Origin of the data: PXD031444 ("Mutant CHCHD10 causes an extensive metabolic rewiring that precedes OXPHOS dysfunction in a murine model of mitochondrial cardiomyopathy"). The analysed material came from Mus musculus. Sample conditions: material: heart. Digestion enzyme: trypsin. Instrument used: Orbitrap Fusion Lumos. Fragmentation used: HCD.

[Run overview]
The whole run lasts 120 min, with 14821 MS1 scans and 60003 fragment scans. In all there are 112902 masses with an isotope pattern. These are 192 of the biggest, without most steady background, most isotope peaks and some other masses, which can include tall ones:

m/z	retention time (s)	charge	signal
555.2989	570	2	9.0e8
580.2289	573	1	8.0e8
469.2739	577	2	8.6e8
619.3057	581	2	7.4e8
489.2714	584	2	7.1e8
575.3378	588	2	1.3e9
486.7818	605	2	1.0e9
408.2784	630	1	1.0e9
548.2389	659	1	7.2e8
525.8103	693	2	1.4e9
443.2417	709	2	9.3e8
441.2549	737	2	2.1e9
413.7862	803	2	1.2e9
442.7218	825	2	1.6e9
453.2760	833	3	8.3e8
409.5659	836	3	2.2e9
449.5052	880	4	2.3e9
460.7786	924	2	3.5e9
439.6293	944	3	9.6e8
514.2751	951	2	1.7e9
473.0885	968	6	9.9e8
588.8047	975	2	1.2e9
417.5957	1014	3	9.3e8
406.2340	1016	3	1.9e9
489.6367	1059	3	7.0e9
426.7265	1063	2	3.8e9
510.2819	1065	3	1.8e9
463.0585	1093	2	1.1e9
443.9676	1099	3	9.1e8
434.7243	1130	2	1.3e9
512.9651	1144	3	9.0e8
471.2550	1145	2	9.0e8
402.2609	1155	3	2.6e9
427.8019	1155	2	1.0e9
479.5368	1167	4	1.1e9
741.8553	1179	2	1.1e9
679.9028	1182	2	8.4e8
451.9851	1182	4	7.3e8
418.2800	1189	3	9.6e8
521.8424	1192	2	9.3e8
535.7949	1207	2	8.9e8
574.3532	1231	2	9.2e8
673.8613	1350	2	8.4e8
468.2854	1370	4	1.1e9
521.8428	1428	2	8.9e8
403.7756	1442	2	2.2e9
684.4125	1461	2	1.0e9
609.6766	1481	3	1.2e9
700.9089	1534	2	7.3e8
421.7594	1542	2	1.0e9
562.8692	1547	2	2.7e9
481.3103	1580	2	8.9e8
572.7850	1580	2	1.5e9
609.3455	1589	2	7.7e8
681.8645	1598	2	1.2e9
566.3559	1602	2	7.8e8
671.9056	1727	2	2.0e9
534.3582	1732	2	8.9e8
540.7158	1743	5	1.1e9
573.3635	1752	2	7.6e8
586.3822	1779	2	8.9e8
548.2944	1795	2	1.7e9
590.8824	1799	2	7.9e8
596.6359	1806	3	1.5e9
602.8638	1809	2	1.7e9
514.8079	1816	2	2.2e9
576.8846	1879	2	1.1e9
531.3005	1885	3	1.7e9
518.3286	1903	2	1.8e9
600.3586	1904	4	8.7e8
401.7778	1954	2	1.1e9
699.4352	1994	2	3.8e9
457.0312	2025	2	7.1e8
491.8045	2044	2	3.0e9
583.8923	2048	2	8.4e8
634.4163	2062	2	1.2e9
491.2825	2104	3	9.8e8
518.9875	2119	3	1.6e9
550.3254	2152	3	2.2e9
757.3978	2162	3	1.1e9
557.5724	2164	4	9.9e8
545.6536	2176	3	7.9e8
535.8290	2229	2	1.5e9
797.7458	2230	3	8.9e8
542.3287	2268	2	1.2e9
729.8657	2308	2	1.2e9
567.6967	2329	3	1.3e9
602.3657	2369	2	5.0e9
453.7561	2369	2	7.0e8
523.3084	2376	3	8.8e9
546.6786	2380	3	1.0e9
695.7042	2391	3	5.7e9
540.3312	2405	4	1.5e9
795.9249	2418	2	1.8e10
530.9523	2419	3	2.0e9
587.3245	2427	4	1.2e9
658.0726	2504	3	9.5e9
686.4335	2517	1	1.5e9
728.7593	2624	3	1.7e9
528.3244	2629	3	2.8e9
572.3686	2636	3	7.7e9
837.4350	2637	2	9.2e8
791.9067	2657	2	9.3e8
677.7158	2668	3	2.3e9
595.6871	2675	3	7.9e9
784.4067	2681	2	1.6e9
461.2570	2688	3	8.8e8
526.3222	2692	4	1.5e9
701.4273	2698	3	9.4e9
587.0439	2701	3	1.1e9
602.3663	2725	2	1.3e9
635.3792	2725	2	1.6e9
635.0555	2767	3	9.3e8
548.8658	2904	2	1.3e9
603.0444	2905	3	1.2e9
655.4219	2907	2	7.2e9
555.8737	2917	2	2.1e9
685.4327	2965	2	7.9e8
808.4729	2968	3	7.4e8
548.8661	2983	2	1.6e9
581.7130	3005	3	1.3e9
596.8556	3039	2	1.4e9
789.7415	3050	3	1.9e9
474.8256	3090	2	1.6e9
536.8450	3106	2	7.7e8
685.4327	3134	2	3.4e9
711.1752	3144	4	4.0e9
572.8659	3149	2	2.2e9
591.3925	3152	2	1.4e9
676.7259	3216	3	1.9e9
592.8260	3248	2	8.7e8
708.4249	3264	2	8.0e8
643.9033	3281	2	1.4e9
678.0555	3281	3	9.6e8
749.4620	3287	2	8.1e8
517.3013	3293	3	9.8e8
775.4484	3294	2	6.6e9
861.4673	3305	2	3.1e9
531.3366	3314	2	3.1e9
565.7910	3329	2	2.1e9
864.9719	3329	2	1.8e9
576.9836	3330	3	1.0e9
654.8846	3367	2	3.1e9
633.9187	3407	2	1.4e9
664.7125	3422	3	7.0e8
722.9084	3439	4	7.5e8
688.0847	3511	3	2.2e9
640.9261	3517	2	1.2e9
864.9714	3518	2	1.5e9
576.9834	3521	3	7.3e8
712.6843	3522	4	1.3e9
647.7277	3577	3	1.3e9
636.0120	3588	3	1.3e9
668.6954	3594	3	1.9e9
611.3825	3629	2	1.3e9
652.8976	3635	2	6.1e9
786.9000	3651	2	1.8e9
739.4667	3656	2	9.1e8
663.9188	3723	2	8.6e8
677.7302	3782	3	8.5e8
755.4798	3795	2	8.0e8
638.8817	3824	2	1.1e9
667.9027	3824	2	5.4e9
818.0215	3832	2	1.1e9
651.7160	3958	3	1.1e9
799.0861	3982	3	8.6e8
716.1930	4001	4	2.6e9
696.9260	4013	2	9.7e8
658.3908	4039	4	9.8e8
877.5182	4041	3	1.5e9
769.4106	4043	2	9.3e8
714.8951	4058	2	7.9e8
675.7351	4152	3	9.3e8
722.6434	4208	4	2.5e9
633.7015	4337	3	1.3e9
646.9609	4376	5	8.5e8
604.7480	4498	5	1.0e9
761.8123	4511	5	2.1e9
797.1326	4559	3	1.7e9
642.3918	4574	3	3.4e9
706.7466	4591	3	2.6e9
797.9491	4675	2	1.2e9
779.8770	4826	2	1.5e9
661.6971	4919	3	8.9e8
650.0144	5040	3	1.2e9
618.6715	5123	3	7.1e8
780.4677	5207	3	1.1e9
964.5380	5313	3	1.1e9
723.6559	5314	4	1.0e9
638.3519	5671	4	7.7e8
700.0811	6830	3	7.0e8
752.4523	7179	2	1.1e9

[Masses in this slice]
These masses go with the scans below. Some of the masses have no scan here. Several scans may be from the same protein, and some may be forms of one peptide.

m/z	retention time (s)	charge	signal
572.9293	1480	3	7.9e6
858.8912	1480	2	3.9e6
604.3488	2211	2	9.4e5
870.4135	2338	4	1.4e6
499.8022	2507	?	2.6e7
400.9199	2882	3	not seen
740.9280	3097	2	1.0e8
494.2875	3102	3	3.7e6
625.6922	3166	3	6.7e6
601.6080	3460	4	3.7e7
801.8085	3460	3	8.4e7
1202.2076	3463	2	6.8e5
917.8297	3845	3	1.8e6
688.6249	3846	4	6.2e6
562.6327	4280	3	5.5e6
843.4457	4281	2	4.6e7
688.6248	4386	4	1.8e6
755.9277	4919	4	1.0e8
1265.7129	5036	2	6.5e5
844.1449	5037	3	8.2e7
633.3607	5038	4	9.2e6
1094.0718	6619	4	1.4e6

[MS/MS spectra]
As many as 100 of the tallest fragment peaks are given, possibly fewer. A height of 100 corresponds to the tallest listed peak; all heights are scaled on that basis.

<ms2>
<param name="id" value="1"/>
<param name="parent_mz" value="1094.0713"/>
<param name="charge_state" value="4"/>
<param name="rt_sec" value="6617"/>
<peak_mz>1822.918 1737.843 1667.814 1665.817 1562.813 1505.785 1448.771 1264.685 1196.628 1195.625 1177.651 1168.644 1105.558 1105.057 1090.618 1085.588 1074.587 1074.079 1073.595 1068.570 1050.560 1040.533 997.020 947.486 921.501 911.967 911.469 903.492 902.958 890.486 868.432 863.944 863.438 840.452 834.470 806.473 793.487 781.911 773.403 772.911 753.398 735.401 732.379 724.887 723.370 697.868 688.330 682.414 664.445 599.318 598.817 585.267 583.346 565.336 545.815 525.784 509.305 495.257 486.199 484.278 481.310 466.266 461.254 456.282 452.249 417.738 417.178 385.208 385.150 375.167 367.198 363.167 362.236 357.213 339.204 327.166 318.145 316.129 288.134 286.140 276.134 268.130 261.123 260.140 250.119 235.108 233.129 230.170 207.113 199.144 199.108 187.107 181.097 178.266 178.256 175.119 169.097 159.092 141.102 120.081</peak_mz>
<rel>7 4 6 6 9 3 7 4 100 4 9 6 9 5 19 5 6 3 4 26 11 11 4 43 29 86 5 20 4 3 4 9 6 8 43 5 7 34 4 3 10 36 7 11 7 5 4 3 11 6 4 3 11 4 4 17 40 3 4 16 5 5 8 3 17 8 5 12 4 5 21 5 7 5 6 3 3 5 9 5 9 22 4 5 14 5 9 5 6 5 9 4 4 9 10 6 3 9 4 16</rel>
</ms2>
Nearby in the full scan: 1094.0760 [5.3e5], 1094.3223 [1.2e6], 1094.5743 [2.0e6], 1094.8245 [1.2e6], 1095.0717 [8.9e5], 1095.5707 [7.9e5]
Proposed sequence: [+304.2071]-GFPEVSFQPTSVVVVTWESVAPYGGPSSSPAEEGK[+304.2071]R
Confidence in the match: 99%
Source protein: Nidogen-1 (Nid1, P10493)
Labelled peaks: 175.12 y(1); 664.45 y(3); 793.49 y(4); 1090.62 y(7); 545.82 y(7)^2; 1177.65 y(8); 1264.69 y(9); 1448.77 y(11); 724.89 y(11)^2; 1505.79 y(12); 753.40 y(12)^2; 1562.81 y(13); 781.91 y(13)^2; 863.44 y(14)^2; 1822.92 y(15); 911.97 y(15)^2; 947.49 y(16)^2; 997.02 y(17)^2; 1040.53 y(18)^2; 1105.06 y(19)^2; 362.24 b(1); 509.31 b(2); 735.40 b(4); 834.47 b(5); 921.50 b(6); 1068.57 b(7); 1196.63 b(8); 1073.60 y(7)-NH3; 772.91 y(13)-H2O^2; 773.40 y(13)-NH3^2; 902.96 y(15)-H2O^2; 903.49 b(6)-H2O; 1050.56 b(7)-H2O; 481.31 a(2); 806.47 a(5); 141.10 internal AP-CO; 169.10 internal AP; 181.10 internal PT-H2O; 187.11 internal VS; 199.11 internal PT; 199.14 internal VV; 207.11 internal SF-CO; 233.13 internal PY-CO; 235.11 internal SF; 260.14 internal TW-CO; 261.12 internal PY; 268.13 internal PTS-H2O; 276.13 internal FQ; 286.14 internal PTS; 288.13 internal TW; 316.13 internal WE; 318.15 internal PYG; 327.17 internal QPT; 363.17 internal SFQ; 375.17 internal PYGG; 385.21 internal PTSV; 417.18 internal TWE; 484.28 internal PTSVV; 583.35 internal PTSVVV; 688.33 internal PEVSFQ; 120.08 imm(F); 159.09 imm(W); 863.94 y(14)^2 M+1; 1105.56 y(19)^2 M+1

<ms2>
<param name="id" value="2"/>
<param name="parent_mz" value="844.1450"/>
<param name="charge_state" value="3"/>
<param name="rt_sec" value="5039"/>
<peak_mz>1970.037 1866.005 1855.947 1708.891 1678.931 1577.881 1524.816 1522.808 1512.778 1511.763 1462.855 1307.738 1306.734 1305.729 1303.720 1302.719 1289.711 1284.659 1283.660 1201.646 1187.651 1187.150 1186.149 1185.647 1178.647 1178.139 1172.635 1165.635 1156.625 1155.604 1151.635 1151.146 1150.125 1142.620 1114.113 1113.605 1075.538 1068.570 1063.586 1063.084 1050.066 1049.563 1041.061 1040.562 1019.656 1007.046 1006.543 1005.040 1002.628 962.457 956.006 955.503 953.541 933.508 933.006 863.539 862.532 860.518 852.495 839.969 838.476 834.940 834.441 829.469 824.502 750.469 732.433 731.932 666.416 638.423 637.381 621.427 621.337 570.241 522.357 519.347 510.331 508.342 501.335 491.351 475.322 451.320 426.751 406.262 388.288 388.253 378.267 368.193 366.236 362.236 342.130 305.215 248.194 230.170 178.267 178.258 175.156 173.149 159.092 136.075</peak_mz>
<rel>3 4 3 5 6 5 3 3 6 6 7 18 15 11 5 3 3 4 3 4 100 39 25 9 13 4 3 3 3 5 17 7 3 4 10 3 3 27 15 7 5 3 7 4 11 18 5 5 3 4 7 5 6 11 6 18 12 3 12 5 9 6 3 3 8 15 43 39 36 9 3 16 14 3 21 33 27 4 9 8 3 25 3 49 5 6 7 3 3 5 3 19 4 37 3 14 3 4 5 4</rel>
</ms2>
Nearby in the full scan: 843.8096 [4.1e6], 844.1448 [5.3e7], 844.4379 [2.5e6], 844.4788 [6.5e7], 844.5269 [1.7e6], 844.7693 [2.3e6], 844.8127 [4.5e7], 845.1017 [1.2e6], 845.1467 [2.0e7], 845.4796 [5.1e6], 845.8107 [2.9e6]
Proposed sequence: [+304.2071]-TIFWTDSQLDRIEVAK[+304.2071]
Confidence in the match: 99%
Source protein: Nidogen-1 (Nid1, P10493)
Labelled peaks: 451.32 y(1); 522.36 y(2); 621.43 y(3); 750.47 y(4); 1019.66 y(6); 510.33 y(6)^2; 1462.86 y(10); 731.93 y(10)^2; 1577.88 y(11); 1678.93 y(12); 839.97 y(12)^2; 933.01 y(13)^2; 1006.54 y(14)^2; 1063.08 y(15)^2; 406.26 b(1); 519.35 b(2); 666.42 b(3); 852.50 b(4); 953.54 b(5); 1068.57 b(6); 1155.60 b(7); 1283.66 b(8); 1511.76 b(10); 834.44 b(11)^2; 955.50 b(13)^2; 1005.04 b(14)^2; 1040.56 b(15)^2; 1002.63 y(6)-NH3; 501.34 b(2)-H2O; 378.27 a(1); 491.35 a(2); 638.42 a(3); 824.50 a(4); 838.48 parent-NH3^3; 159.09 imm(W); 305.22 tag ion; 732.43 y(10)^2 M+1; 834.94 b(11)^2 M+1; 933.51 y(13)^2 M+1; 956.01 b(13)^2 M+1; 1041.06 b(15)^2 M+1; 1063.59 y(15)^2 M+1; 1284.66 b(8) M+1; 1512.78 b(10) M+1

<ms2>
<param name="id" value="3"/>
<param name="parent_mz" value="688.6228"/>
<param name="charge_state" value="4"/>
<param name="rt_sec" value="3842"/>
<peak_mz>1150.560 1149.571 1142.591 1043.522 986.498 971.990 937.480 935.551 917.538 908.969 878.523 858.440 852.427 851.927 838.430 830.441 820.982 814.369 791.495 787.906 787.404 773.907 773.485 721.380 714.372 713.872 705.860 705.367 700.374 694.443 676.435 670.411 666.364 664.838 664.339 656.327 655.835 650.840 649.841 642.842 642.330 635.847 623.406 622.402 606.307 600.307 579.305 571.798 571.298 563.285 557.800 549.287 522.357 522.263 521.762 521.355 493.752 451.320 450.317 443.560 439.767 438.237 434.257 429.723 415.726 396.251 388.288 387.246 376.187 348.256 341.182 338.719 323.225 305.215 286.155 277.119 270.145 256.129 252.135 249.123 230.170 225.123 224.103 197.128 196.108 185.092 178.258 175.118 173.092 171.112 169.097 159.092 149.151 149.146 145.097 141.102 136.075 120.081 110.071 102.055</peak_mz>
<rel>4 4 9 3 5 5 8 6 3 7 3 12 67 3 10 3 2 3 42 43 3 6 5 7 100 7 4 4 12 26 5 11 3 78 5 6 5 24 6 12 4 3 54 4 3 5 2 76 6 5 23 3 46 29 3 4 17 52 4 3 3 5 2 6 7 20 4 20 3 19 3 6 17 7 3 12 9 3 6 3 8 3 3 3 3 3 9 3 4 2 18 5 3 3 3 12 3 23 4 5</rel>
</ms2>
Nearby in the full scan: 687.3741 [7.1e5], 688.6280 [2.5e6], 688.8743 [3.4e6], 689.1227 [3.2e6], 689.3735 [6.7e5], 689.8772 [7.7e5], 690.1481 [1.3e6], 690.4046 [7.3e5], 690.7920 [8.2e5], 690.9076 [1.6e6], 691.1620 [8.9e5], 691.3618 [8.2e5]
Proposed sequence: [+304.2071]-SSNAGHQGVWVFEIGSPATAK[+304.2071]
Confidence in the match: 99%
Source protein: Nidogen-1 (Nid1, P10493)
Labelled peaks: 451.32 y(1); 522.36 y(2); 623.41 y(3); 694.44 y(4); 791.50 y(5); 396.25 y(5)^2; 878.52 y(6); 439.77 y(6)^2; 935.55 y(7); 721.38 b(5); 858.44 b(6); 429.72 b(6)^2; 986.50 b(7); 493.75 b(7)^2; 1043.52 b(8); 522.26 b(8)^2; 1142.59 b(9); 571.80 b(9)^2; 664.84 b(10)^2; 714.37 b(11)^2; 787.91 b(12)^2; 852.43 b(13)^2; 908.97 b(14)^2; 937.48 b(15)^2; 676.44 y(4)-H2O; 338.72 y(4)-H2O^2; 773.49 y(5)-H2O; 387.25 y(5)-H2O^2; 917.54 y(7)-H2O; 563.29 b(9)-NH3^2; 655.84 b(10)-H2O^2; 656.33 b(10)-NH3^2; 705.37 b(11)-H2O^2; 705.86 b(11)-NH3^2; 971.99 b(16)-H2O^2; 830.44 a(6); 141.10 internal PA-CO; 145.10 internal AT-CO; 169.10 internal PA; 171.11 internal IG; 173.09 internal AT; 185.09 internal SP; 249.12 internal FE-CO; 252.14 internal PAT-H2O; 256.13 internal SPA; 270.15 internal PAT; 277.12 internal FE; 286.16 internal VW; 341.18 internal PATA; 376.19 internal VFE; 102.06 imm(E); 110.07 imm(H); 120.08 imm(F); 159.09 imm(W); 305.22 tag ion

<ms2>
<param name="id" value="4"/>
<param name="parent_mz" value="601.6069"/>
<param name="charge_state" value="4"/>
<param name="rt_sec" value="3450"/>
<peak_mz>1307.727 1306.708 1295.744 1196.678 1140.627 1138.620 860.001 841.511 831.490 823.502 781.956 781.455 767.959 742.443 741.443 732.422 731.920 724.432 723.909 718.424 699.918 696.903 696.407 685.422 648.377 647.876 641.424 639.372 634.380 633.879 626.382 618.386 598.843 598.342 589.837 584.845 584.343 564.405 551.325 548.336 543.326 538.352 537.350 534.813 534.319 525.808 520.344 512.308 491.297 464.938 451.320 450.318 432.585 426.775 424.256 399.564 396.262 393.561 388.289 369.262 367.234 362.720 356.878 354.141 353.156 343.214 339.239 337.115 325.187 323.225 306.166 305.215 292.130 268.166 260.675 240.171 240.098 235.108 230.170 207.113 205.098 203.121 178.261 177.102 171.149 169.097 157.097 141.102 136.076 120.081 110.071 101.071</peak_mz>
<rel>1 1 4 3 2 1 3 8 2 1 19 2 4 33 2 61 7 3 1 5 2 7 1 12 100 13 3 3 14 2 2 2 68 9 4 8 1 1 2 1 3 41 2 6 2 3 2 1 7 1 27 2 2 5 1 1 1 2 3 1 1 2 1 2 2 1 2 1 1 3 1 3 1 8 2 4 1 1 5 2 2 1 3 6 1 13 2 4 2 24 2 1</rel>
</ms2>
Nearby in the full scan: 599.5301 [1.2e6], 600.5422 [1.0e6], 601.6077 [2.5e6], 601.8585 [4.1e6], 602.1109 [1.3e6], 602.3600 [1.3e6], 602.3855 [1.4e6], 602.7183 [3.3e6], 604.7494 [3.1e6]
Proposed sequence: [+304.2071]-K[+304.2071]DESQVPAVVGFSK[+304.2071]
Confidence in the match: 99%
Source protein: Nidogen-1 (Nid1, P10493)
Labelled peaks: 451.32 y(1); 538.35 y(2); 685.42 y(3); 343.21 y(3)^2; 742.44 y(4); 841.51 y(5); 369.26 b(1)^2; 426.78 b(2)^2; 491.30 b(3)^2; 534.81 b(4)^2; 1196.68 b(5); 598.84 b(5)^2; 1295.74 b(6); 648.38 b(6)^2; 696.90 b(7)^2; 732.42 b(8)^2; 781.96 b(9)^2; 831.49 b(10)^2; 860.00 b(11)^2; 520.34 y(2)-H2O; 260.68 y(2)-H2O^2; 724.43 y(4)-H2O; 362.72 y(4)-H2O^2; 823.50 y(5)-H2O; 525.81 b(4)-H2O^2; 589.84 b(5)-H2O^2; 639.37 b(6)-H2O^2; 723.91 b(8)-NH3^2; 141.10 internal PA-CO; 157.10 internal VG; 169.10 internal PA; 177.10 internal GF-CO; 205.10 internal GF; 207.11 internal FS-CO; 235.11 internal FS; 268.17 internal VPA; 292.13 internal GFS; 325.19 internal QVP; 367.23 internal VPAV; 424.26 internal PAVVG; 101.07 imm(Q); 120.08 imm(F); 305.22 tag ion

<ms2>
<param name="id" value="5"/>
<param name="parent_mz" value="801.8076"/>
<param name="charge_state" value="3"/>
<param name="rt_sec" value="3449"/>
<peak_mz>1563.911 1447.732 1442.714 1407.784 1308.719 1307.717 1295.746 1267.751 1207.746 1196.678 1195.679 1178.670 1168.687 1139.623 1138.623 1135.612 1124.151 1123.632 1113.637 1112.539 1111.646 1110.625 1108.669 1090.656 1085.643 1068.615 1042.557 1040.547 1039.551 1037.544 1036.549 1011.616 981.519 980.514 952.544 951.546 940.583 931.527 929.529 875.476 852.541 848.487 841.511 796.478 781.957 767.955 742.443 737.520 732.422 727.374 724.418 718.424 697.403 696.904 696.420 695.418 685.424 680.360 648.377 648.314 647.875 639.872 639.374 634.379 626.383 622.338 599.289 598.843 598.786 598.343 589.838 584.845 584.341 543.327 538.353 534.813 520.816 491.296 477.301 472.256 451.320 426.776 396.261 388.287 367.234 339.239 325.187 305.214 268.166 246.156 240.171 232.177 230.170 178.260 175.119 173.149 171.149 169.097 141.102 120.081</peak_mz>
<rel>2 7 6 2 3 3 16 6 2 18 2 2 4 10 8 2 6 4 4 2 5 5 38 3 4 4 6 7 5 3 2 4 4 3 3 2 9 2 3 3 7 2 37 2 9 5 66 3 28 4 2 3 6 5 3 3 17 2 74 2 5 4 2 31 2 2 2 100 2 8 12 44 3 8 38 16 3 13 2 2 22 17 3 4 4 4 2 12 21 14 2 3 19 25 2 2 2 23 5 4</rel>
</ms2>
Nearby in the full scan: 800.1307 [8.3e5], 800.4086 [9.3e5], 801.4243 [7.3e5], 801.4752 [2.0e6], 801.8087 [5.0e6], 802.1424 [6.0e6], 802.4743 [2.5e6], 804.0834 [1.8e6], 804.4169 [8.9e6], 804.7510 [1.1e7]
The same neutral mass as scan 4, at another charge and at about the same time. The peaks in common include scan 4's b(7)^2, b(8)^2, b(9)^2, y(1), y(2), y(3), y(4) and y(5).
Proposed sequence: [+304.2071]-K[+304.2071]DESQVPAVVGFSK[+304.2071]
Confidence in the match: 99%
Source protein: Nidogen-1 (Nid1, P10493)
Labelled peaks: 451.32 y(1); 538.35 y(2); 685.42 y(3); 742.44 y(4); 841.51 y(5); 940.58 y(6); 1011.62 y(7); 1108.67 y(8); 1207.75 y(9); 737.52 b(1); 852.54 b(2); 426.78 b(2)^2; 491.30 b(3)^2; 1068.62 b(4); 534.81 b(4)^2; 1196.68 b(5); 598.84 b(5)^2; 1295.75 b(6); 648.38 b(6)^2; 696.90 b(7)^2; 732.42 b(8)^2; 781.96 b(9)^2; 1090.66 y(8)-H2O; 1178.67 b(5)-H2O; 589.84 b(5)-H2O^2; 639.37 b(6)-H2O^2; 1168.69 a(5); 1267.75 a(6); 141.10 internal PA-CO; 169.10 internal PA; 268.17 internal VPA; 325.19 internal QVP; 367.23 internal VPAV; 120.08 imm(F); 305.21 tag ion; 697.40 b(7)^2 M+1

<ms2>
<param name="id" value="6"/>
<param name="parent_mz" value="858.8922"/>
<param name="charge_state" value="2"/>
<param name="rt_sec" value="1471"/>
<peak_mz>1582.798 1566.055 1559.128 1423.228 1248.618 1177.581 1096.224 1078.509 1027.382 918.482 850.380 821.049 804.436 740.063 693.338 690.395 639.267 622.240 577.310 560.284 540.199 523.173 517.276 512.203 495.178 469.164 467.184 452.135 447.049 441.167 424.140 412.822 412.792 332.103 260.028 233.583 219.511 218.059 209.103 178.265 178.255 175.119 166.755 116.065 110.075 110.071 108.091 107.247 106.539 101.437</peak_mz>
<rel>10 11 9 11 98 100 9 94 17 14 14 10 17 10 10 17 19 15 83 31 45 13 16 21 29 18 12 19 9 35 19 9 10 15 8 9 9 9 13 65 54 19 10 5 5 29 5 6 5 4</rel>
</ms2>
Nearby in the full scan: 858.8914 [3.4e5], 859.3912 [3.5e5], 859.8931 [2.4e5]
Proposed sequence: C[+57.0215]GNHAVC[+57.0215]NNLPGTFR
Confidence in the match: 99%
Source protein: Nidogen-1 (Nid1, P10493)
Labelled peaks: 175.12 y(1); 577.31 y(5); 690.40 y(6); 804.44 y(7); 918.48 y(8); 1078.51 y(9); 1177.58 y(10); 1248.62 y(11); 693.34 y(12)^2; 218.06 b(2); 332.10 b(3); 469.16 b(4); 540.20 b(5); 639.27 b(6); 1027.38 b(9); 560.28 y(5)-NH3; 452.14 b(4)-NH3; 523.17 b(5)-NH3; 622.24 b(6)-NH3; 441.17 a(4); 512.20 a(5); 850.38 parent-NH3^2; 209.10 internal HA; 110.07 imm(H)

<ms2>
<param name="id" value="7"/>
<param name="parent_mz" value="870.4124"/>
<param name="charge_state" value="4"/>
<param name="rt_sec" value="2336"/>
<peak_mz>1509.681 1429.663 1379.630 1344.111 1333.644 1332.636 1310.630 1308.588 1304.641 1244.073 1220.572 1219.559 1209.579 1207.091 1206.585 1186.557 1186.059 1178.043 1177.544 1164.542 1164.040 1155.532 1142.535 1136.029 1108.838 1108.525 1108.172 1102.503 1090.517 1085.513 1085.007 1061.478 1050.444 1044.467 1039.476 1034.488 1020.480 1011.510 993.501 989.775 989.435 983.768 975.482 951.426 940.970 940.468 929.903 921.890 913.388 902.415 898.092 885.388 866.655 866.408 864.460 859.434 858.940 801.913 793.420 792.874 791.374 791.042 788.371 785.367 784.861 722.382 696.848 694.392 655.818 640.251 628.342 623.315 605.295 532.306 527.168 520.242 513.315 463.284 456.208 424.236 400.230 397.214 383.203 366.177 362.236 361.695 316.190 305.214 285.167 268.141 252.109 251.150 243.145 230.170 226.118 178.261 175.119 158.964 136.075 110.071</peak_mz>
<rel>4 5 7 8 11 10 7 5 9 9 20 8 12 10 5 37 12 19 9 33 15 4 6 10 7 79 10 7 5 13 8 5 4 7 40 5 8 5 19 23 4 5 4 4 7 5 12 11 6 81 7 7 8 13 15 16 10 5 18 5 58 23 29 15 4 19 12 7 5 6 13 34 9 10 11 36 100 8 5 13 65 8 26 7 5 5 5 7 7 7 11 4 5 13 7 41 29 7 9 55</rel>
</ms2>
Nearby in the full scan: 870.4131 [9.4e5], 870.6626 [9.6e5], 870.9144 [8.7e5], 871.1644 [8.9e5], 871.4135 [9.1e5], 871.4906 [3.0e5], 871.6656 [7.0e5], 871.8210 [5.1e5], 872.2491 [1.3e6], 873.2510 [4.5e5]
Proposed sequence: [+304.2071]-GTC[+57.0215]VAAEDQRPINYC[+57.0215]ETGLHNC[+57.0215]DIPQR
Confidence in the match: 99%
Source protein: Nidogen-1 (Nid1, P10493)
Labelled peaks: 175.12 y(1); 400.23 y(3); 513.32 y(4); 628.34 y(5); 788.37 y(6); 902.42 y(7); 1039.48 y(8); 520.24 y(8)^2; 1209.58 y(10); 605.30 y(10)^2; 1310.63 y(11); 655.82 y(11)^2; 1186.06 y(19)^2; 791.04 y(19)^3; 362.24 b(1); 463.28 b(2); 623.32 b(3); 722.38 b(4); 793.42 b(5); 864.46 b(6); 993.50 b(7); 1108.53 b(8); 696.85 b(10)^2; 801.91 b(12)^2; 858.94 b(13)^2; 940.47 b(14)^2; 1020.48 b(15)^2; 1085.01 b(16)^2; 1164.04 b(18)^2; 1220.57 b(19)^2; 989.44 b(23)^3; 285.17 y(2)-H2O; 383.20 y(3)-NH3; 885.39 y(7)-NH3; 929.90 y(15)-H2O^2; 1177.54 y(19)-NH3^2; 975.48 b(7)-H2O; 1090.52 b(8)-H2O; 1219.56 b(9)-NH3; 1155.53 b(18)-NH3^2; 694.39 a(4); 226.12 internal PQ; 251.15 internal LH; 252.11 internal HN; 527.17 internal HNC[+57.0215]D; 110.07 imm(H); 136.08 imm(Y); 305.21 tag ion; 791.37 y(19)^3 M+1; 940.97 b(14)^2 M+1; 1085.51 b(16)^2 M+1; 1164.54 b(18)^2 M+1; 1178.04 y(19)-NH3^2 M+1

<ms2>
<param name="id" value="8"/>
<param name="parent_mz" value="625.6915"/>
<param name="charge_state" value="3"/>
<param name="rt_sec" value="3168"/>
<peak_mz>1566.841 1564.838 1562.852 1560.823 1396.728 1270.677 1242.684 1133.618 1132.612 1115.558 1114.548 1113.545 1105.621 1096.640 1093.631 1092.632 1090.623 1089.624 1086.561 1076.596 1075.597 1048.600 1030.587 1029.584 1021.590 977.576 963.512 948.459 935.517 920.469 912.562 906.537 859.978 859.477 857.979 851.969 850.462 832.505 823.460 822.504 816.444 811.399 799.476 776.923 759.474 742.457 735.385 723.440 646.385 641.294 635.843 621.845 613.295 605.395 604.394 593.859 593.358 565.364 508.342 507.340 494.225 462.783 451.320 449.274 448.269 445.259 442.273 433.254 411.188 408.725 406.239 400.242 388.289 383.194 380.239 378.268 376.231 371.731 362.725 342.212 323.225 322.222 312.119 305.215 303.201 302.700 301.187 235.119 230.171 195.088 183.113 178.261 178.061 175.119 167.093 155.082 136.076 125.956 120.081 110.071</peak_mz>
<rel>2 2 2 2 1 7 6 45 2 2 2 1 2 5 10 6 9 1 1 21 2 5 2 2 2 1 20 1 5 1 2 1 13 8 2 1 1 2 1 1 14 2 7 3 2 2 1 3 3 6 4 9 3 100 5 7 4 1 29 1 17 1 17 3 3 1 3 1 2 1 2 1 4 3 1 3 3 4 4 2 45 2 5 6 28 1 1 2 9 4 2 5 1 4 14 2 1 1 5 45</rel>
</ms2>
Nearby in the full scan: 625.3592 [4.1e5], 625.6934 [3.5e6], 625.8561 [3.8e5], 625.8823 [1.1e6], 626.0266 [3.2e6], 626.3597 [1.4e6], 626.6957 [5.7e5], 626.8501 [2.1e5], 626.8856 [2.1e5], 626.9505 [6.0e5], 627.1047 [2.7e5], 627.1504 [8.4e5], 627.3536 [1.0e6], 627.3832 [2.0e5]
Proposed sequence: [+304.2071]-Q[-17.0265]AEVTFLGHPGK[+304.2071]
Confidence in the match: 70%
Lower-ranked matches: other (confidence 30%)
Source protein: Nidogen-1 (Nid1, P10493), if the peptide is right
Labelled peaks: 451.32 y(1); 508.34 y(2); 605.40 y(3); 303.20 y(3)^2; 742.46 y(4); 371.73 y(4)^2; 799.48 y(5); 400.24 y(5)^2; 912.56 y(6); 816.44 b(5); 963.51 b(6); 1076.60 b(7); 1133.62 b(8); 1270.68 b(9); 635.84 b(9)^2; 448.27 y(6)-NH3^2; 935.52 a(6); 1048.60 a(7); 1105.62 a(8); 1242.68 a(9); 155.08 internal PG; 167.09 internal GH-CO; 195.09 internal GH; 235.12 internal HP; 110.07 imm(H); 120.08 imm(F); 305.22 tag ion

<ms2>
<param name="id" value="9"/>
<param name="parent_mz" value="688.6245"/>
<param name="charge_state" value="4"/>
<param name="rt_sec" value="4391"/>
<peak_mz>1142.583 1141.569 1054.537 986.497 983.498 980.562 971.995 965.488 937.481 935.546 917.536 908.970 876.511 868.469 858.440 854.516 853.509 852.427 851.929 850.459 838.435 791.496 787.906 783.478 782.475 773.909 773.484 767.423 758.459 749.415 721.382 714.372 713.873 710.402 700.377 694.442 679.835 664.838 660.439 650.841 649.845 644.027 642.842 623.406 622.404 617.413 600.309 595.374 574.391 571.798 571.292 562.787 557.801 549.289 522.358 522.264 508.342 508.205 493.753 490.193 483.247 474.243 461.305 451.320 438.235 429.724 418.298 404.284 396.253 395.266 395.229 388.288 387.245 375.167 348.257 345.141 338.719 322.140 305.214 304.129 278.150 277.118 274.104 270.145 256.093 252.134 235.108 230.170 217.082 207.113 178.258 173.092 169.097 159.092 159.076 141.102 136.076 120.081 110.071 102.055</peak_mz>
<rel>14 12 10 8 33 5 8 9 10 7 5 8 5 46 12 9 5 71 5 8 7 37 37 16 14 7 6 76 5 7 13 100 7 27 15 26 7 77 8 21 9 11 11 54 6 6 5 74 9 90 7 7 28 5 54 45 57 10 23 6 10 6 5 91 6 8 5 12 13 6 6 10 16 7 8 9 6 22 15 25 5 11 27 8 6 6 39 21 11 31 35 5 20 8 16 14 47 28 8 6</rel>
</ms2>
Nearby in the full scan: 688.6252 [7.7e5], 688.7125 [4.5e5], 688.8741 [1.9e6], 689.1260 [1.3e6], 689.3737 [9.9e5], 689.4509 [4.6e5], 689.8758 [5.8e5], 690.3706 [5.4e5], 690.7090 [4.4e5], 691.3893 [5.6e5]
Same precursor as scan 3, but 9 min later. The peaks in common include that scan's b(15)^2, y(1), y(2), y(3), y(4), y(5), y(5)^2 and y(7).
Proposed sequence: [+304.2071]-SSNAGHQGVWVFEIGSPATAK[+304.2071]
Confidence in the match: 99%
Source protein: Nidogen-1 (Nid1, P10493)
Labelled peaks: 451.32 y(1); 522.36 y(2); 623.41 y(3); 694.44 y(4); 791.50 y(5); 396.25 y(5)^2; 935.55 y(7); 721.38 b(5); 858.44 b(6); 429.72 b(6)^2; 986.50 b(7); 493.75 b(7)^2; 522.26 b(8)^2; 1142.58 b(9); 571.80 b(9)^2; 664.84 b(10)^2; 714.37 b(11)^2; 787.91 b(12)^2; 852.43 b(13)^2; 908.97 b(14)^2; 937.48 b(15)^2; 338.72 y(4)-H2O^2; 773.48 y(5)-H2O; 387.25 y(5)-H2O^2; 917.54 y(7)-H2O; 972.00 b(16)-H2O^2; 141.10 internal PA-CO; 169.10 internal PA; 173.09 internal AT; 252.13 internal PAT-H2O; 270.15 internal PAT; 277.12 internal FE; 102.06 imm(E); 110.07 imm(H); 120.08 imm(F); 159.09 imm(W); 305.21 tag ion

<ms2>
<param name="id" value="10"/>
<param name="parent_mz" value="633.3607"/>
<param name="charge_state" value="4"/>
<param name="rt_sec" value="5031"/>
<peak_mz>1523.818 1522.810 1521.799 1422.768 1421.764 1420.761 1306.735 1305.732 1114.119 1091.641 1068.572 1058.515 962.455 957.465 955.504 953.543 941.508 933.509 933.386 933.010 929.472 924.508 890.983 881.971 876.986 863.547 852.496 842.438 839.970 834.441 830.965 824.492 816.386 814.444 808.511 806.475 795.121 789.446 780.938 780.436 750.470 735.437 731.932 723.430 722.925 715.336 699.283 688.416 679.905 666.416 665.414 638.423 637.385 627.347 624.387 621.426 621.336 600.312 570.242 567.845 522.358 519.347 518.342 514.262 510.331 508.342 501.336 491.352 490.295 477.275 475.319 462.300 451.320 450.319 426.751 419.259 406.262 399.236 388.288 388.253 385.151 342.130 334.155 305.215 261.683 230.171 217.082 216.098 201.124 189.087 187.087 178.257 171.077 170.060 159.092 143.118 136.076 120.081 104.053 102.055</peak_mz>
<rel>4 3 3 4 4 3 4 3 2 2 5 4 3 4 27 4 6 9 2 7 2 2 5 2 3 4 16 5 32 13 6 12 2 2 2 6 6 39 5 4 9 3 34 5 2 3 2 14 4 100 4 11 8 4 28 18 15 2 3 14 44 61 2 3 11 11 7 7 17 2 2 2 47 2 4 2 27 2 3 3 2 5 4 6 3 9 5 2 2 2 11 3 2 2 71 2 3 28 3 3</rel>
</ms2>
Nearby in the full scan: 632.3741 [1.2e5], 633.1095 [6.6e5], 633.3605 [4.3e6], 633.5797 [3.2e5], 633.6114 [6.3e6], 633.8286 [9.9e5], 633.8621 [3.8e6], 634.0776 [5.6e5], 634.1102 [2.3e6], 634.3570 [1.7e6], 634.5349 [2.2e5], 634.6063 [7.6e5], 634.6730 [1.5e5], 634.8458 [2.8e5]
Same neutral mass as scan 2, at another charge and at about the same time. The peaks in common include that scan's y(1), y(2), y(3), y(4), y(6)^2, y(10)^2, y(12)^2 and y(13)^2.
Proposed sequence: [+304.2071]-TIFWTDSQLDRIEVAK[+304.2071]
Confidence in the match: 99%
Source protein: Nidogen-1 (Nid1, P10493)
Labelled peaks: 451.32 y(1); 522.36 y(2); 261.68 y(2)^2; 621.43 y(3); 750.47 y(4); 863.55 y(5); 510.33 y(6)^2; 567.85 y(7)^2; 624.39 y(8)^2; 688.42 y(9)^2; 731.93 y(10)^2; 789.45 y(11)^2; 839.97 y(12)^2; 933.01 y(13)^2; 406.26 b(1); 519.35 b(2); 666.42 b(3); 852.50 b(4); 953.54 b(5); 1068.57 b(6); 834.44 b(11)^2; 890.98 b(12)^2; 955.50 b(13)^2; 679.91 y(9)-NH3^2; 722.93 y(10)-H2O^2; 780.44 y(11)-H2O^2; 780.94 y(11)-NH3^2; 830.97 y(12)-H2O^2; 501.34 b(2)-H2O; 881.97 b(12)-H2O^2; 491.35 a(2); 638.42 a(3); 189.09 internal TD-CO; 216.10 internal SQ; 217.08 internal TD; 334.16 internal FW; 399.24 internal RIE; 514.26 internal DRIE; 102.06 imm(E); 120.08 imm(F); 159.09 imm(W); 305.22 tag ion; 933.51 y(13)^2 M+1

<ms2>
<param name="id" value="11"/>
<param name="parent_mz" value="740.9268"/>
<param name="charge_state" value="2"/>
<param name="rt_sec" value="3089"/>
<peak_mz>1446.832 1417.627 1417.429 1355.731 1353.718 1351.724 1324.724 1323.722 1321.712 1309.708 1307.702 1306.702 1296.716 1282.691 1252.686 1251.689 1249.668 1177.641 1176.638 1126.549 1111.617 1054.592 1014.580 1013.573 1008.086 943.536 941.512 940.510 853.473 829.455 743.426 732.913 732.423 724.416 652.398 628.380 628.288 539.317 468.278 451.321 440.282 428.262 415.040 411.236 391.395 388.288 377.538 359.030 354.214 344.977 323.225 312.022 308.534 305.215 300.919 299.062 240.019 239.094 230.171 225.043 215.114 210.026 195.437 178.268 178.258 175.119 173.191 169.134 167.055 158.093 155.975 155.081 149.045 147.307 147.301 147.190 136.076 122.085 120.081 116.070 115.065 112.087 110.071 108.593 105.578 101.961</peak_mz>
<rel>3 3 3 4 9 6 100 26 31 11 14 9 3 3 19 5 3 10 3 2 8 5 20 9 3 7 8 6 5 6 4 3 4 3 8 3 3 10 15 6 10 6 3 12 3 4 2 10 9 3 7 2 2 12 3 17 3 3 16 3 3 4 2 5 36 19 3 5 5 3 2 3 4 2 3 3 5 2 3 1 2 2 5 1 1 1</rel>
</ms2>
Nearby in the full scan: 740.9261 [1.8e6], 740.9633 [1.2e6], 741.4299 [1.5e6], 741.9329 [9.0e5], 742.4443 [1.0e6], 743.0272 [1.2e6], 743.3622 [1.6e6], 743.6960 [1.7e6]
Proposed sequence: [+304.2071]-YALSNSIGPVR
Confidence in the match: 99%
Source protein: Nidogen-1 (Nid1, P10493)
Labelled peaks: 175.12 y(1); 428.26 y(4); 628.38 y(6); 829.46 y(8); 1013.57 y(10); 468.28 b(1); 539.32 b(2); 652.40 b(3); 853.47 b(5); 940.51 b(6); 158.09 y(1)-NH3; 354.21 y(3)-NH3; 411.24 y(4)-NH3; 724.42 y(7)-H2O; 440.28 a(1); 732.42 parent-NH3^2; 112.09 imm(R-NH3); 136.08 imm(Y); 305.22 tag ion

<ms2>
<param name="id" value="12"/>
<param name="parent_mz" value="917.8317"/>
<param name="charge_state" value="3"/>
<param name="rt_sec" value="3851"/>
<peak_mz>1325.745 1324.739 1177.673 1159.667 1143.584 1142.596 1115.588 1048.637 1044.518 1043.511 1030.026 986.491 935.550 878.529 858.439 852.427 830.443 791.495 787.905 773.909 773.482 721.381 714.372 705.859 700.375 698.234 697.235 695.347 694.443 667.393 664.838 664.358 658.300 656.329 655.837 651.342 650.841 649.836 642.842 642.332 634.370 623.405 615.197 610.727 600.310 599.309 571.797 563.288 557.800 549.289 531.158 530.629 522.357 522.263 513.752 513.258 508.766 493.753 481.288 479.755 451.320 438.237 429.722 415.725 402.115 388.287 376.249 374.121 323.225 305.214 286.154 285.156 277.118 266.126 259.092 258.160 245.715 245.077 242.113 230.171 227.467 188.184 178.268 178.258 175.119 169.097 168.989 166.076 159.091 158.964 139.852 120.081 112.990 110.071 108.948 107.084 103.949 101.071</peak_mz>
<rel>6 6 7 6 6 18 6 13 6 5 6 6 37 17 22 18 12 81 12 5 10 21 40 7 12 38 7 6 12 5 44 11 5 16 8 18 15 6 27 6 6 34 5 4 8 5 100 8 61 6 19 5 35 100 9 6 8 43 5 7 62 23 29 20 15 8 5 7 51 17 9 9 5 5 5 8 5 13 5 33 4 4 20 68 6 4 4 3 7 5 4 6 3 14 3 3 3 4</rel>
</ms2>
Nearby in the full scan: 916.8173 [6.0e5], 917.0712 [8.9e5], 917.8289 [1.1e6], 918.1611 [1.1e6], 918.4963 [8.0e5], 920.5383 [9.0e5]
Same neutral mass as scan 9, in a different charge state, but 9 min earlier. The peaks in common include scan 9's b(12)^2, b(13)^2, y(1), y(2), y(3), y(4), y(5) and y(7).
Proposed sequence: [+304.2071]-SSNAGHQGVWVFEIGSPATAK[+304.2071]
Confidence in the match: 99%
Source protein: Nidogen-1 (Nid1, P10493)
Labelled peaks: 451.32 y(1); 522.36 y(2); 623.41 y(3); 694.44 y(4); 791.50 y(5); 878.53 y(6); 935.55 y(7); 1048.64 y(8); 1177.67 y(9); 1324.74 y(10); 664.36 b(4); 721.38 b(5); 858.44 b(6); 429.72 b(6)^2; 986.49 b(7); 493.75 b(7)^2; 1043.51 b(8); 522.26 b(8)^2; 1142.60 b(9); 571.80 b(9)^2; 664.84 b(10)^2; 714.37 b(11)^2; 787.91 b(12)^2; 852.43 b(13)^2; 773.48 y(5)-H2O; 1159.67 y(9)-H2O; 513.26 b(8)-H2O^2; 513.75 b(8)-NH3^2; 563.29 b(9)-NH3^2; 655.84 b(10)-H2O^2; 656.33 b(10)-NH3^2; 705.86 b(11)-NH3^2; 830.44 a(6); 169.10 internal PA; 242.11 internal GSP; 258.16 internal VW-CO; 266.13 internal HQ; 277.12 internal FE; 285.16 internal QGV; 286.15 internal VW; 101.07 imm(Q); 110.07 imm(H); 120.08 imm(F); 159.09 imm(W); 305.21 tag ion; 1044.52 b(8) M+1; 1325.75 y(10) M+1

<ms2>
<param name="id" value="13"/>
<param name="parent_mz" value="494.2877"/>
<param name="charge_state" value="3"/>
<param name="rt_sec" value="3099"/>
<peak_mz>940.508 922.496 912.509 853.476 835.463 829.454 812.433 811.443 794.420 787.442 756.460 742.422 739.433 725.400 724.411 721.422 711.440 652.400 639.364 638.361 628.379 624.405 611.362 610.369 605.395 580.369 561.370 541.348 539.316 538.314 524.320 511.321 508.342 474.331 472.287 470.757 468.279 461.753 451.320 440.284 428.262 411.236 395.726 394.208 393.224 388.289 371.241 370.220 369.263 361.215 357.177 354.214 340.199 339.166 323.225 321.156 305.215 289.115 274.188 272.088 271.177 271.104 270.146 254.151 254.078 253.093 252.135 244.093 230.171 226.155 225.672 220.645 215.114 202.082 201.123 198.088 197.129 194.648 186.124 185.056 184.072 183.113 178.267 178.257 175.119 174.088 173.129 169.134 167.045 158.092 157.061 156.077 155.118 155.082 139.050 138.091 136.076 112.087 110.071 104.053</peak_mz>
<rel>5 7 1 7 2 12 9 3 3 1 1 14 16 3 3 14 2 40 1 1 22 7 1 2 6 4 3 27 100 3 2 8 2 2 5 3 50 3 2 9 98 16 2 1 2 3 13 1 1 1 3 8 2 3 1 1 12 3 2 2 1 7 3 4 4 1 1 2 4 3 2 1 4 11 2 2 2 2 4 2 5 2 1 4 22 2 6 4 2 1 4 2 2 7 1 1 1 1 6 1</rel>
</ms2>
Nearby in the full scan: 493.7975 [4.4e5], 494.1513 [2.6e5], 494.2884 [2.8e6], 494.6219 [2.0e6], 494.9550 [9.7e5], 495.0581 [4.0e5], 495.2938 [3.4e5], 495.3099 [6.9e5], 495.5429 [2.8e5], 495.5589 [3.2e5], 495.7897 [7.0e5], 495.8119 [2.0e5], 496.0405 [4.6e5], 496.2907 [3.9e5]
The same neutral mass as scan 11, at another charge and at about the same time. The peaks in common include scan 11's b(2), b(3), b(5), b(6), y(1), y(4), y(6) and y(8).
Proposed sequence: [+304.2071]-YALSNSIGPVR
Confidence in the match: 99%
Source protein: Nidogen-1 (Nid1, P10493)
Labelled peaks: 175.12 y(1); 274.19 y(2); 371.24 y(3); 186.12 y(3)^2; 428.26 y(4); 541.35 y(5); 271.18 y(5)^2; 628.38 y(6); 742.42 y(7); 829.45 y(8); 468.28 b(1); 539.32 b(2); 652.40 b(3); 739.43 b(4); 853.48 b(5); 940.51 b(6); 158.09 y(1)-NH3; 354.21 y(3)-NH3; 411.24 y(4)-NH3; 524.32 y(5)-NH3; 610.37 y(6)-H2O; 724.41 y(7)-H2O; 725.40 y(7)-NH3; 811.44 y(8)-H2O; 812.43 y(8)-NH3; 721.42 b(4)-H2O; 835.46 b(5)-H2O; 922.50 b(6)-H2O; 440.28 a(1); 511.32 a(2); 624.41 a(3); 711.44 a(4); 912.51 a(6); 155.08 internal GP; 169.13 internal PV-CO; 173.13 internal LS-CO; 174.09 internal SN-CO; 183.11 internal LS-H2O; 184.07 internal SN-H2O; 197.13 internal PV; 201.12 internal LS; 202.08 internal SN; 254.15 internal GPV; 271.10 internal SNS-H2O; 289.12 internal SNS; 112.09 imm(R-NH3); 136.08 imm(Y); 305.22 tag ion

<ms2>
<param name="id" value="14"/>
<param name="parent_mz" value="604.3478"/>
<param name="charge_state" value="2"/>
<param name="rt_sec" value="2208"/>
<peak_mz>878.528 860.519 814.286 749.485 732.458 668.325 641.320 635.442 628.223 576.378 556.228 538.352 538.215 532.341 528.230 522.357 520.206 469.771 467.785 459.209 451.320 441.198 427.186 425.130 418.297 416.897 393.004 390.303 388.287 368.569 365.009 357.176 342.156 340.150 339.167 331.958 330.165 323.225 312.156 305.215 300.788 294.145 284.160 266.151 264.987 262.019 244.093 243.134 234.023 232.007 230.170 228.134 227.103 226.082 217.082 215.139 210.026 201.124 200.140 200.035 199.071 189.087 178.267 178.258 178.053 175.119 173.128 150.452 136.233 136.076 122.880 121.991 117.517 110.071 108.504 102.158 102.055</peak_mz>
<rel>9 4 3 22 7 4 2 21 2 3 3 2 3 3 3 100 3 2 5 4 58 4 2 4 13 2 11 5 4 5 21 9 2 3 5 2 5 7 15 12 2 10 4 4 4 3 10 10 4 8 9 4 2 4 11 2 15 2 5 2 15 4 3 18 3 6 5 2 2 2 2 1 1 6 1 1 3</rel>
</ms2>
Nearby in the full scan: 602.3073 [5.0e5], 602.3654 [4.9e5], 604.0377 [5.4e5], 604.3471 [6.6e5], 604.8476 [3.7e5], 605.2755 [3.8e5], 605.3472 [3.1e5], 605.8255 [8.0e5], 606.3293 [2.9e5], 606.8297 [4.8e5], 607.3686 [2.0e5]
Proposed sequence: ESIENLAK[+304.2071]
Confidence in the match: 99%
Source protein: Nidogen-1 (Nid1, P10493)
Labelled peaks: 451.32 y(1); 522.36 y(2); 635.44 y(3); 749.49 y(4); 878.53 y(5); 217.08 b(2); 330.17 b(3); 459.21 b(4); 732.46 y(4)-NH3; 860.52 y(5)-H2O; 199.07 b(2)-H2O; 312.16 b(3)-H2O; 441.20 b(4)-H2O; 556.23 b(5)-NH3; 668.33 b(6)-H2O; 102.06 a(1); 189.09 a(2); 173.13 internal SI-CO; 200.14 internal NL-CO; 201.12 internal SI; 215.14 internal IE-CO; 226.08 internal EN-H2O; 228.13 internal NL; 243.13 internal IE; 244.09 internal EN; 339.17 internal IEN-H2O; 357.18 internal IEN; 305.22 tag ion

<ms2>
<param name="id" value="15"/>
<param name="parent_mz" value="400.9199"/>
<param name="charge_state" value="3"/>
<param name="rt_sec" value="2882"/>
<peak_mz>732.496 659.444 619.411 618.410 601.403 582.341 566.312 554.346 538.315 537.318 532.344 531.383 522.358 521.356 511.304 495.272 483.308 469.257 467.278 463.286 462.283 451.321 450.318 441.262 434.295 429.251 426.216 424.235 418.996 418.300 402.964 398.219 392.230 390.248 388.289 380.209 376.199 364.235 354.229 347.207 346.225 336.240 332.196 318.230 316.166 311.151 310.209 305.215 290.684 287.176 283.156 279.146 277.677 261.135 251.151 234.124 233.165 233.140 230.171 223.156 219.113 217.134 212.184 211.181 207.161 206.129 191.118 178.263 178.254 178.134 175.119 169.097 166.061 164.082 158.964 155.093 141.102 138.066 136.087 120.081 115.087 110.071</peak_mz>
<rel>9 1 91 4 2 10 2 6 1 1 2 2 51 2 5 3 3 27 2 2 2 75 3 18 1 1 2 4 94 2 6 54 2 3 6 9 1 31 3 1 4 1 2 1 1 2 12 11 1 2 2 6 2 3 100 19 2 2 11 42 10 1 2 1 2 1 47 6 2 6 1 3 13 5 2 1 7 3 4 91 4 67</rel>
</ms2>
Proposed sequence: AFLHIPAK[+304.2071]
Confidence in the match: 99%
Source protein: Nidogen-1 (Nid1, P10493)
Labelled peaks: 451.32 y(1); 522.36 y(2); 619.41 y(3); 310.21 y(3)^2; 732.50 y(4); 219.11 b(2); 332.20 b(3); 469.26 b(4); 582.34 b(5); 434.30 y(1)-NH3; 601.40 y(3)-H2O; 483.31 y(6)-NH3^2; 191.12 a(2); 441.26 a(4); 554.35 a(5); 141.10 internal PA-CO; 169.10 internal PA; 223.16 internal LH-CO; 251.15 internal LH; 364.24 internal LHI; 398.22 internal FLH; 511.30 internal FLHI; 110.07 imm(H); 120.08 imm(F); 305.22 tag ion

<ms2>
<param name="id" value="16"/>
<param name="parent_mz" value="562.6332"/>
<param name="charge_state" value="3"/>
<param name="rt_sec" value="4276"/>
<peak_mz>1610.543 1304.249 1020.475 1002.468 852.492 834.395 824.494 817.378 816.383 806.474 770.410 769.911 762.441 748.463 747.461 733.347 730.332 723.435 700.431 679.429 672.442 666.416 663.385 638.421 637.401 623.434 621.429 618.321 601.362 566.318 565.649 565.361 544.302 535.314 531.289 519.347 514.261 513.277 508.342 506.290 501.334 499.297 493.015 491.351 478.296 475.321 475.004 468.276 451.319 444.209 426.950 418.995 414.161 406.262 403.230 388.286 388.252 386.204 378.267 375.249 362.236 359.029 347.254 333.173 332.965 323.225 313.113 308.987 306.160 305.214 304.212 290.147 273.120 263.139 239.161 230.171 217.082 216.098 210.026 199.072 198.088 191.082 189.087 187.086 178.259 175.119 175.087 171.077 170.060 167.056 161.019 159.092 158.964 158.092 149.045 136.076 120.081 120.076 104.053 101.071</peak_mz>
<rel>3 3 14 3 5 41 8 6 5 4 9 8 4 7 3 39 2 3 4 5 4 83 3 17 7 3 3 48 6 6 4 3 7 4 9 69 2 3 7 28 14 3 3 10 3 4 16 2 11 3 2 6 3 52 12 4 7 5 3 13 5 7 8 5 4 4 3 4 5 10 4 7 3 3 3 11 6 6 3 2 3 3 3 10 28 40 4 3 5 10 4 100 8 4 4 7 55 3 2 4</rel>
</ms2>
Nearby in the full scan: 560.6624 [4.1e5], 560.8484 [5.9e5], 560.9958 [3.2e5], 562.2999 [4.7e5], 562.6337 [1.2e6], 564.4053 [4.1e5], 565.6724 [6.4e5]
Compared with scan 2, this peptide measures about 844.54 Da lighter. The peaks in common include scan 2's b(1), b(2), b(3) and b(4). Shifted by that mass: scan 2's y(6) to 175.12 (y(1) here), y(10) to 618.32 (y(5) here), y(11) to 733.35 (y(6) here), y(12) to 834.40 (y(7) here).
Proposed sequence: [+304.2071]-TIFWTDSQLDR
Confidence in the match: 99%
Source protein: Nidogen-1 (Nid1, P10493)
Labelled peaks: 175.12 y(1); 290.15 y(2); 403.23 y(3); 531.29 y(4); 618.32 y(5); 733.35 y(6); 834.40 y(7); 1020.48 y(8); 406.26 b(1); 519.35 b(2); 666.42 b(3); 852.49 b(4); 158.09 y(1)-NH3; 273.12 y(2)-NH3; 386.20 y(3)-NH3; 513.28 y(4)-H2O; 514.26 y(4)-NH3; 816.38 y(7)-H2O; 1002.47 y(8)-H2O; 501.33 b(2)-H2O; 378.27 a(1); 491.35 a(2); 638.42 a(3); 824.49 a(4); 189.09 internal TD-CO; 198.09 internal SQ-H2O; 199.07 internal TD-H2O; 216.10 internal SQ; 217.08 internal TD; 444.21 internal DSQL; 101.07 imm(Q); 120.08 imm(F); 159.09 imm(W); 305.21 tag ion

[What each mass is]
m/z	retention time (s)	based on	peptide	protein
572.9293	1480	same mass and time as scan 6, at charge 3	C[+57.0215]GNHAVC[+57.0215]NNLPGTFR	Nid1
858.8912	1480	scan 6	C[+57.0215]GNHAVC[+57.0215]NNLPGTFR	Nid1
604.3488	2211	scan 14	ESIENLAK[+304.2071]	Nid1
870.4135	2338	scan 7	[+304.2071]-GTC[+57.0215]VAAEDQRPINYC[+57.0215]ETGLHNC[+57.0215]DIPQR	Nid1
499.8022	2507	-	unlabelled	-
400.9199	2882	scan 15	AFLHIPAK[+304.2071]	Nid1
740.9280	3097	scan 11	[+304.2071]-YALSNSIGPVR	Nid1
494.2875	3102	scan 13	[+304.2071]-YALSNSIGPVR	Nid1
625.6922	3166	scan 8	[+304.2071]-Q[-17.0265]AEVTFLGHPGK[+304.2071] (uncertain)	Nid1, if the peptide is right
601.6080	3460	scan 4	[+304.2071]-K[+304.2071]DESQVPAVVGFSK[+304.2071]	Nid1
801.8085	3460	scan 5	[+304.2071]-K[+304.2071]DESQVPAVVGFSK[+304.2071]	Nid1
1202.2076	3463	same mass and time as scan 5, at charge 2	[+304.2071]-K[+304.2071]DESQVPAVVGFSK[+304.2071]	Nid1
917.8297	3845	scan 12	[+304.2071]-SSNAGHQGVWVFEIGSPATAK[+304.2071]	Nid1
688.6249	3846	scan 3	[+304.2071]-SSNAGHQGVWVFEIGSPATAK[+304.2071]	Nid1
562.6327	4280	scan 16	[+304.2071]-TIFWTDSQLDR	Nid1
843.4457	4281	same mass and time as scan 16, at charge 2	[+304.2071]-TIFWTDSQLDR	Nid1
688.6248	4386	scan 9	[+304.2071]-SSNAGHQGVWVFEIGSPATAK[+304.2071]	Nid1
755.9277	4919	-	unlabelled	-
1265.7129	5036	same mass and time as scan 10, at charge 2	[+304.2071]-TIFWTDSQLDRIEVAK[+304.2071]	Nid1
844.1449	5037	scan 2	[+304.2071]-TIFWTDSQLDRIEVAK[+304.2071]	Nid1
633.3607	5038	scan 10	[+304.2071]-TIFWTDSQLDRIEVAK[+304.2071]	Nid1
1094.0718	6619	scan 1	[+304.2071]-GFPEVSFQPTSVVVVTWESVAPYGGPSSSPAEEGK[+304.2071]R	Nid1

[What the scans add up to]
- Scans 1, 2, 3, 4, 5, 6, 7, 9, 10, 11, 12, 13, 14, 15 and 16: 10 peptides of Nidogen-1 (Nid1, P10493). These scans cover residues 141-176, 210-223, 244-272, 649-659, 719-733, 746-772, 969-976 and 1032-1047 of its 1245 residues. Scan 8 may belong here too.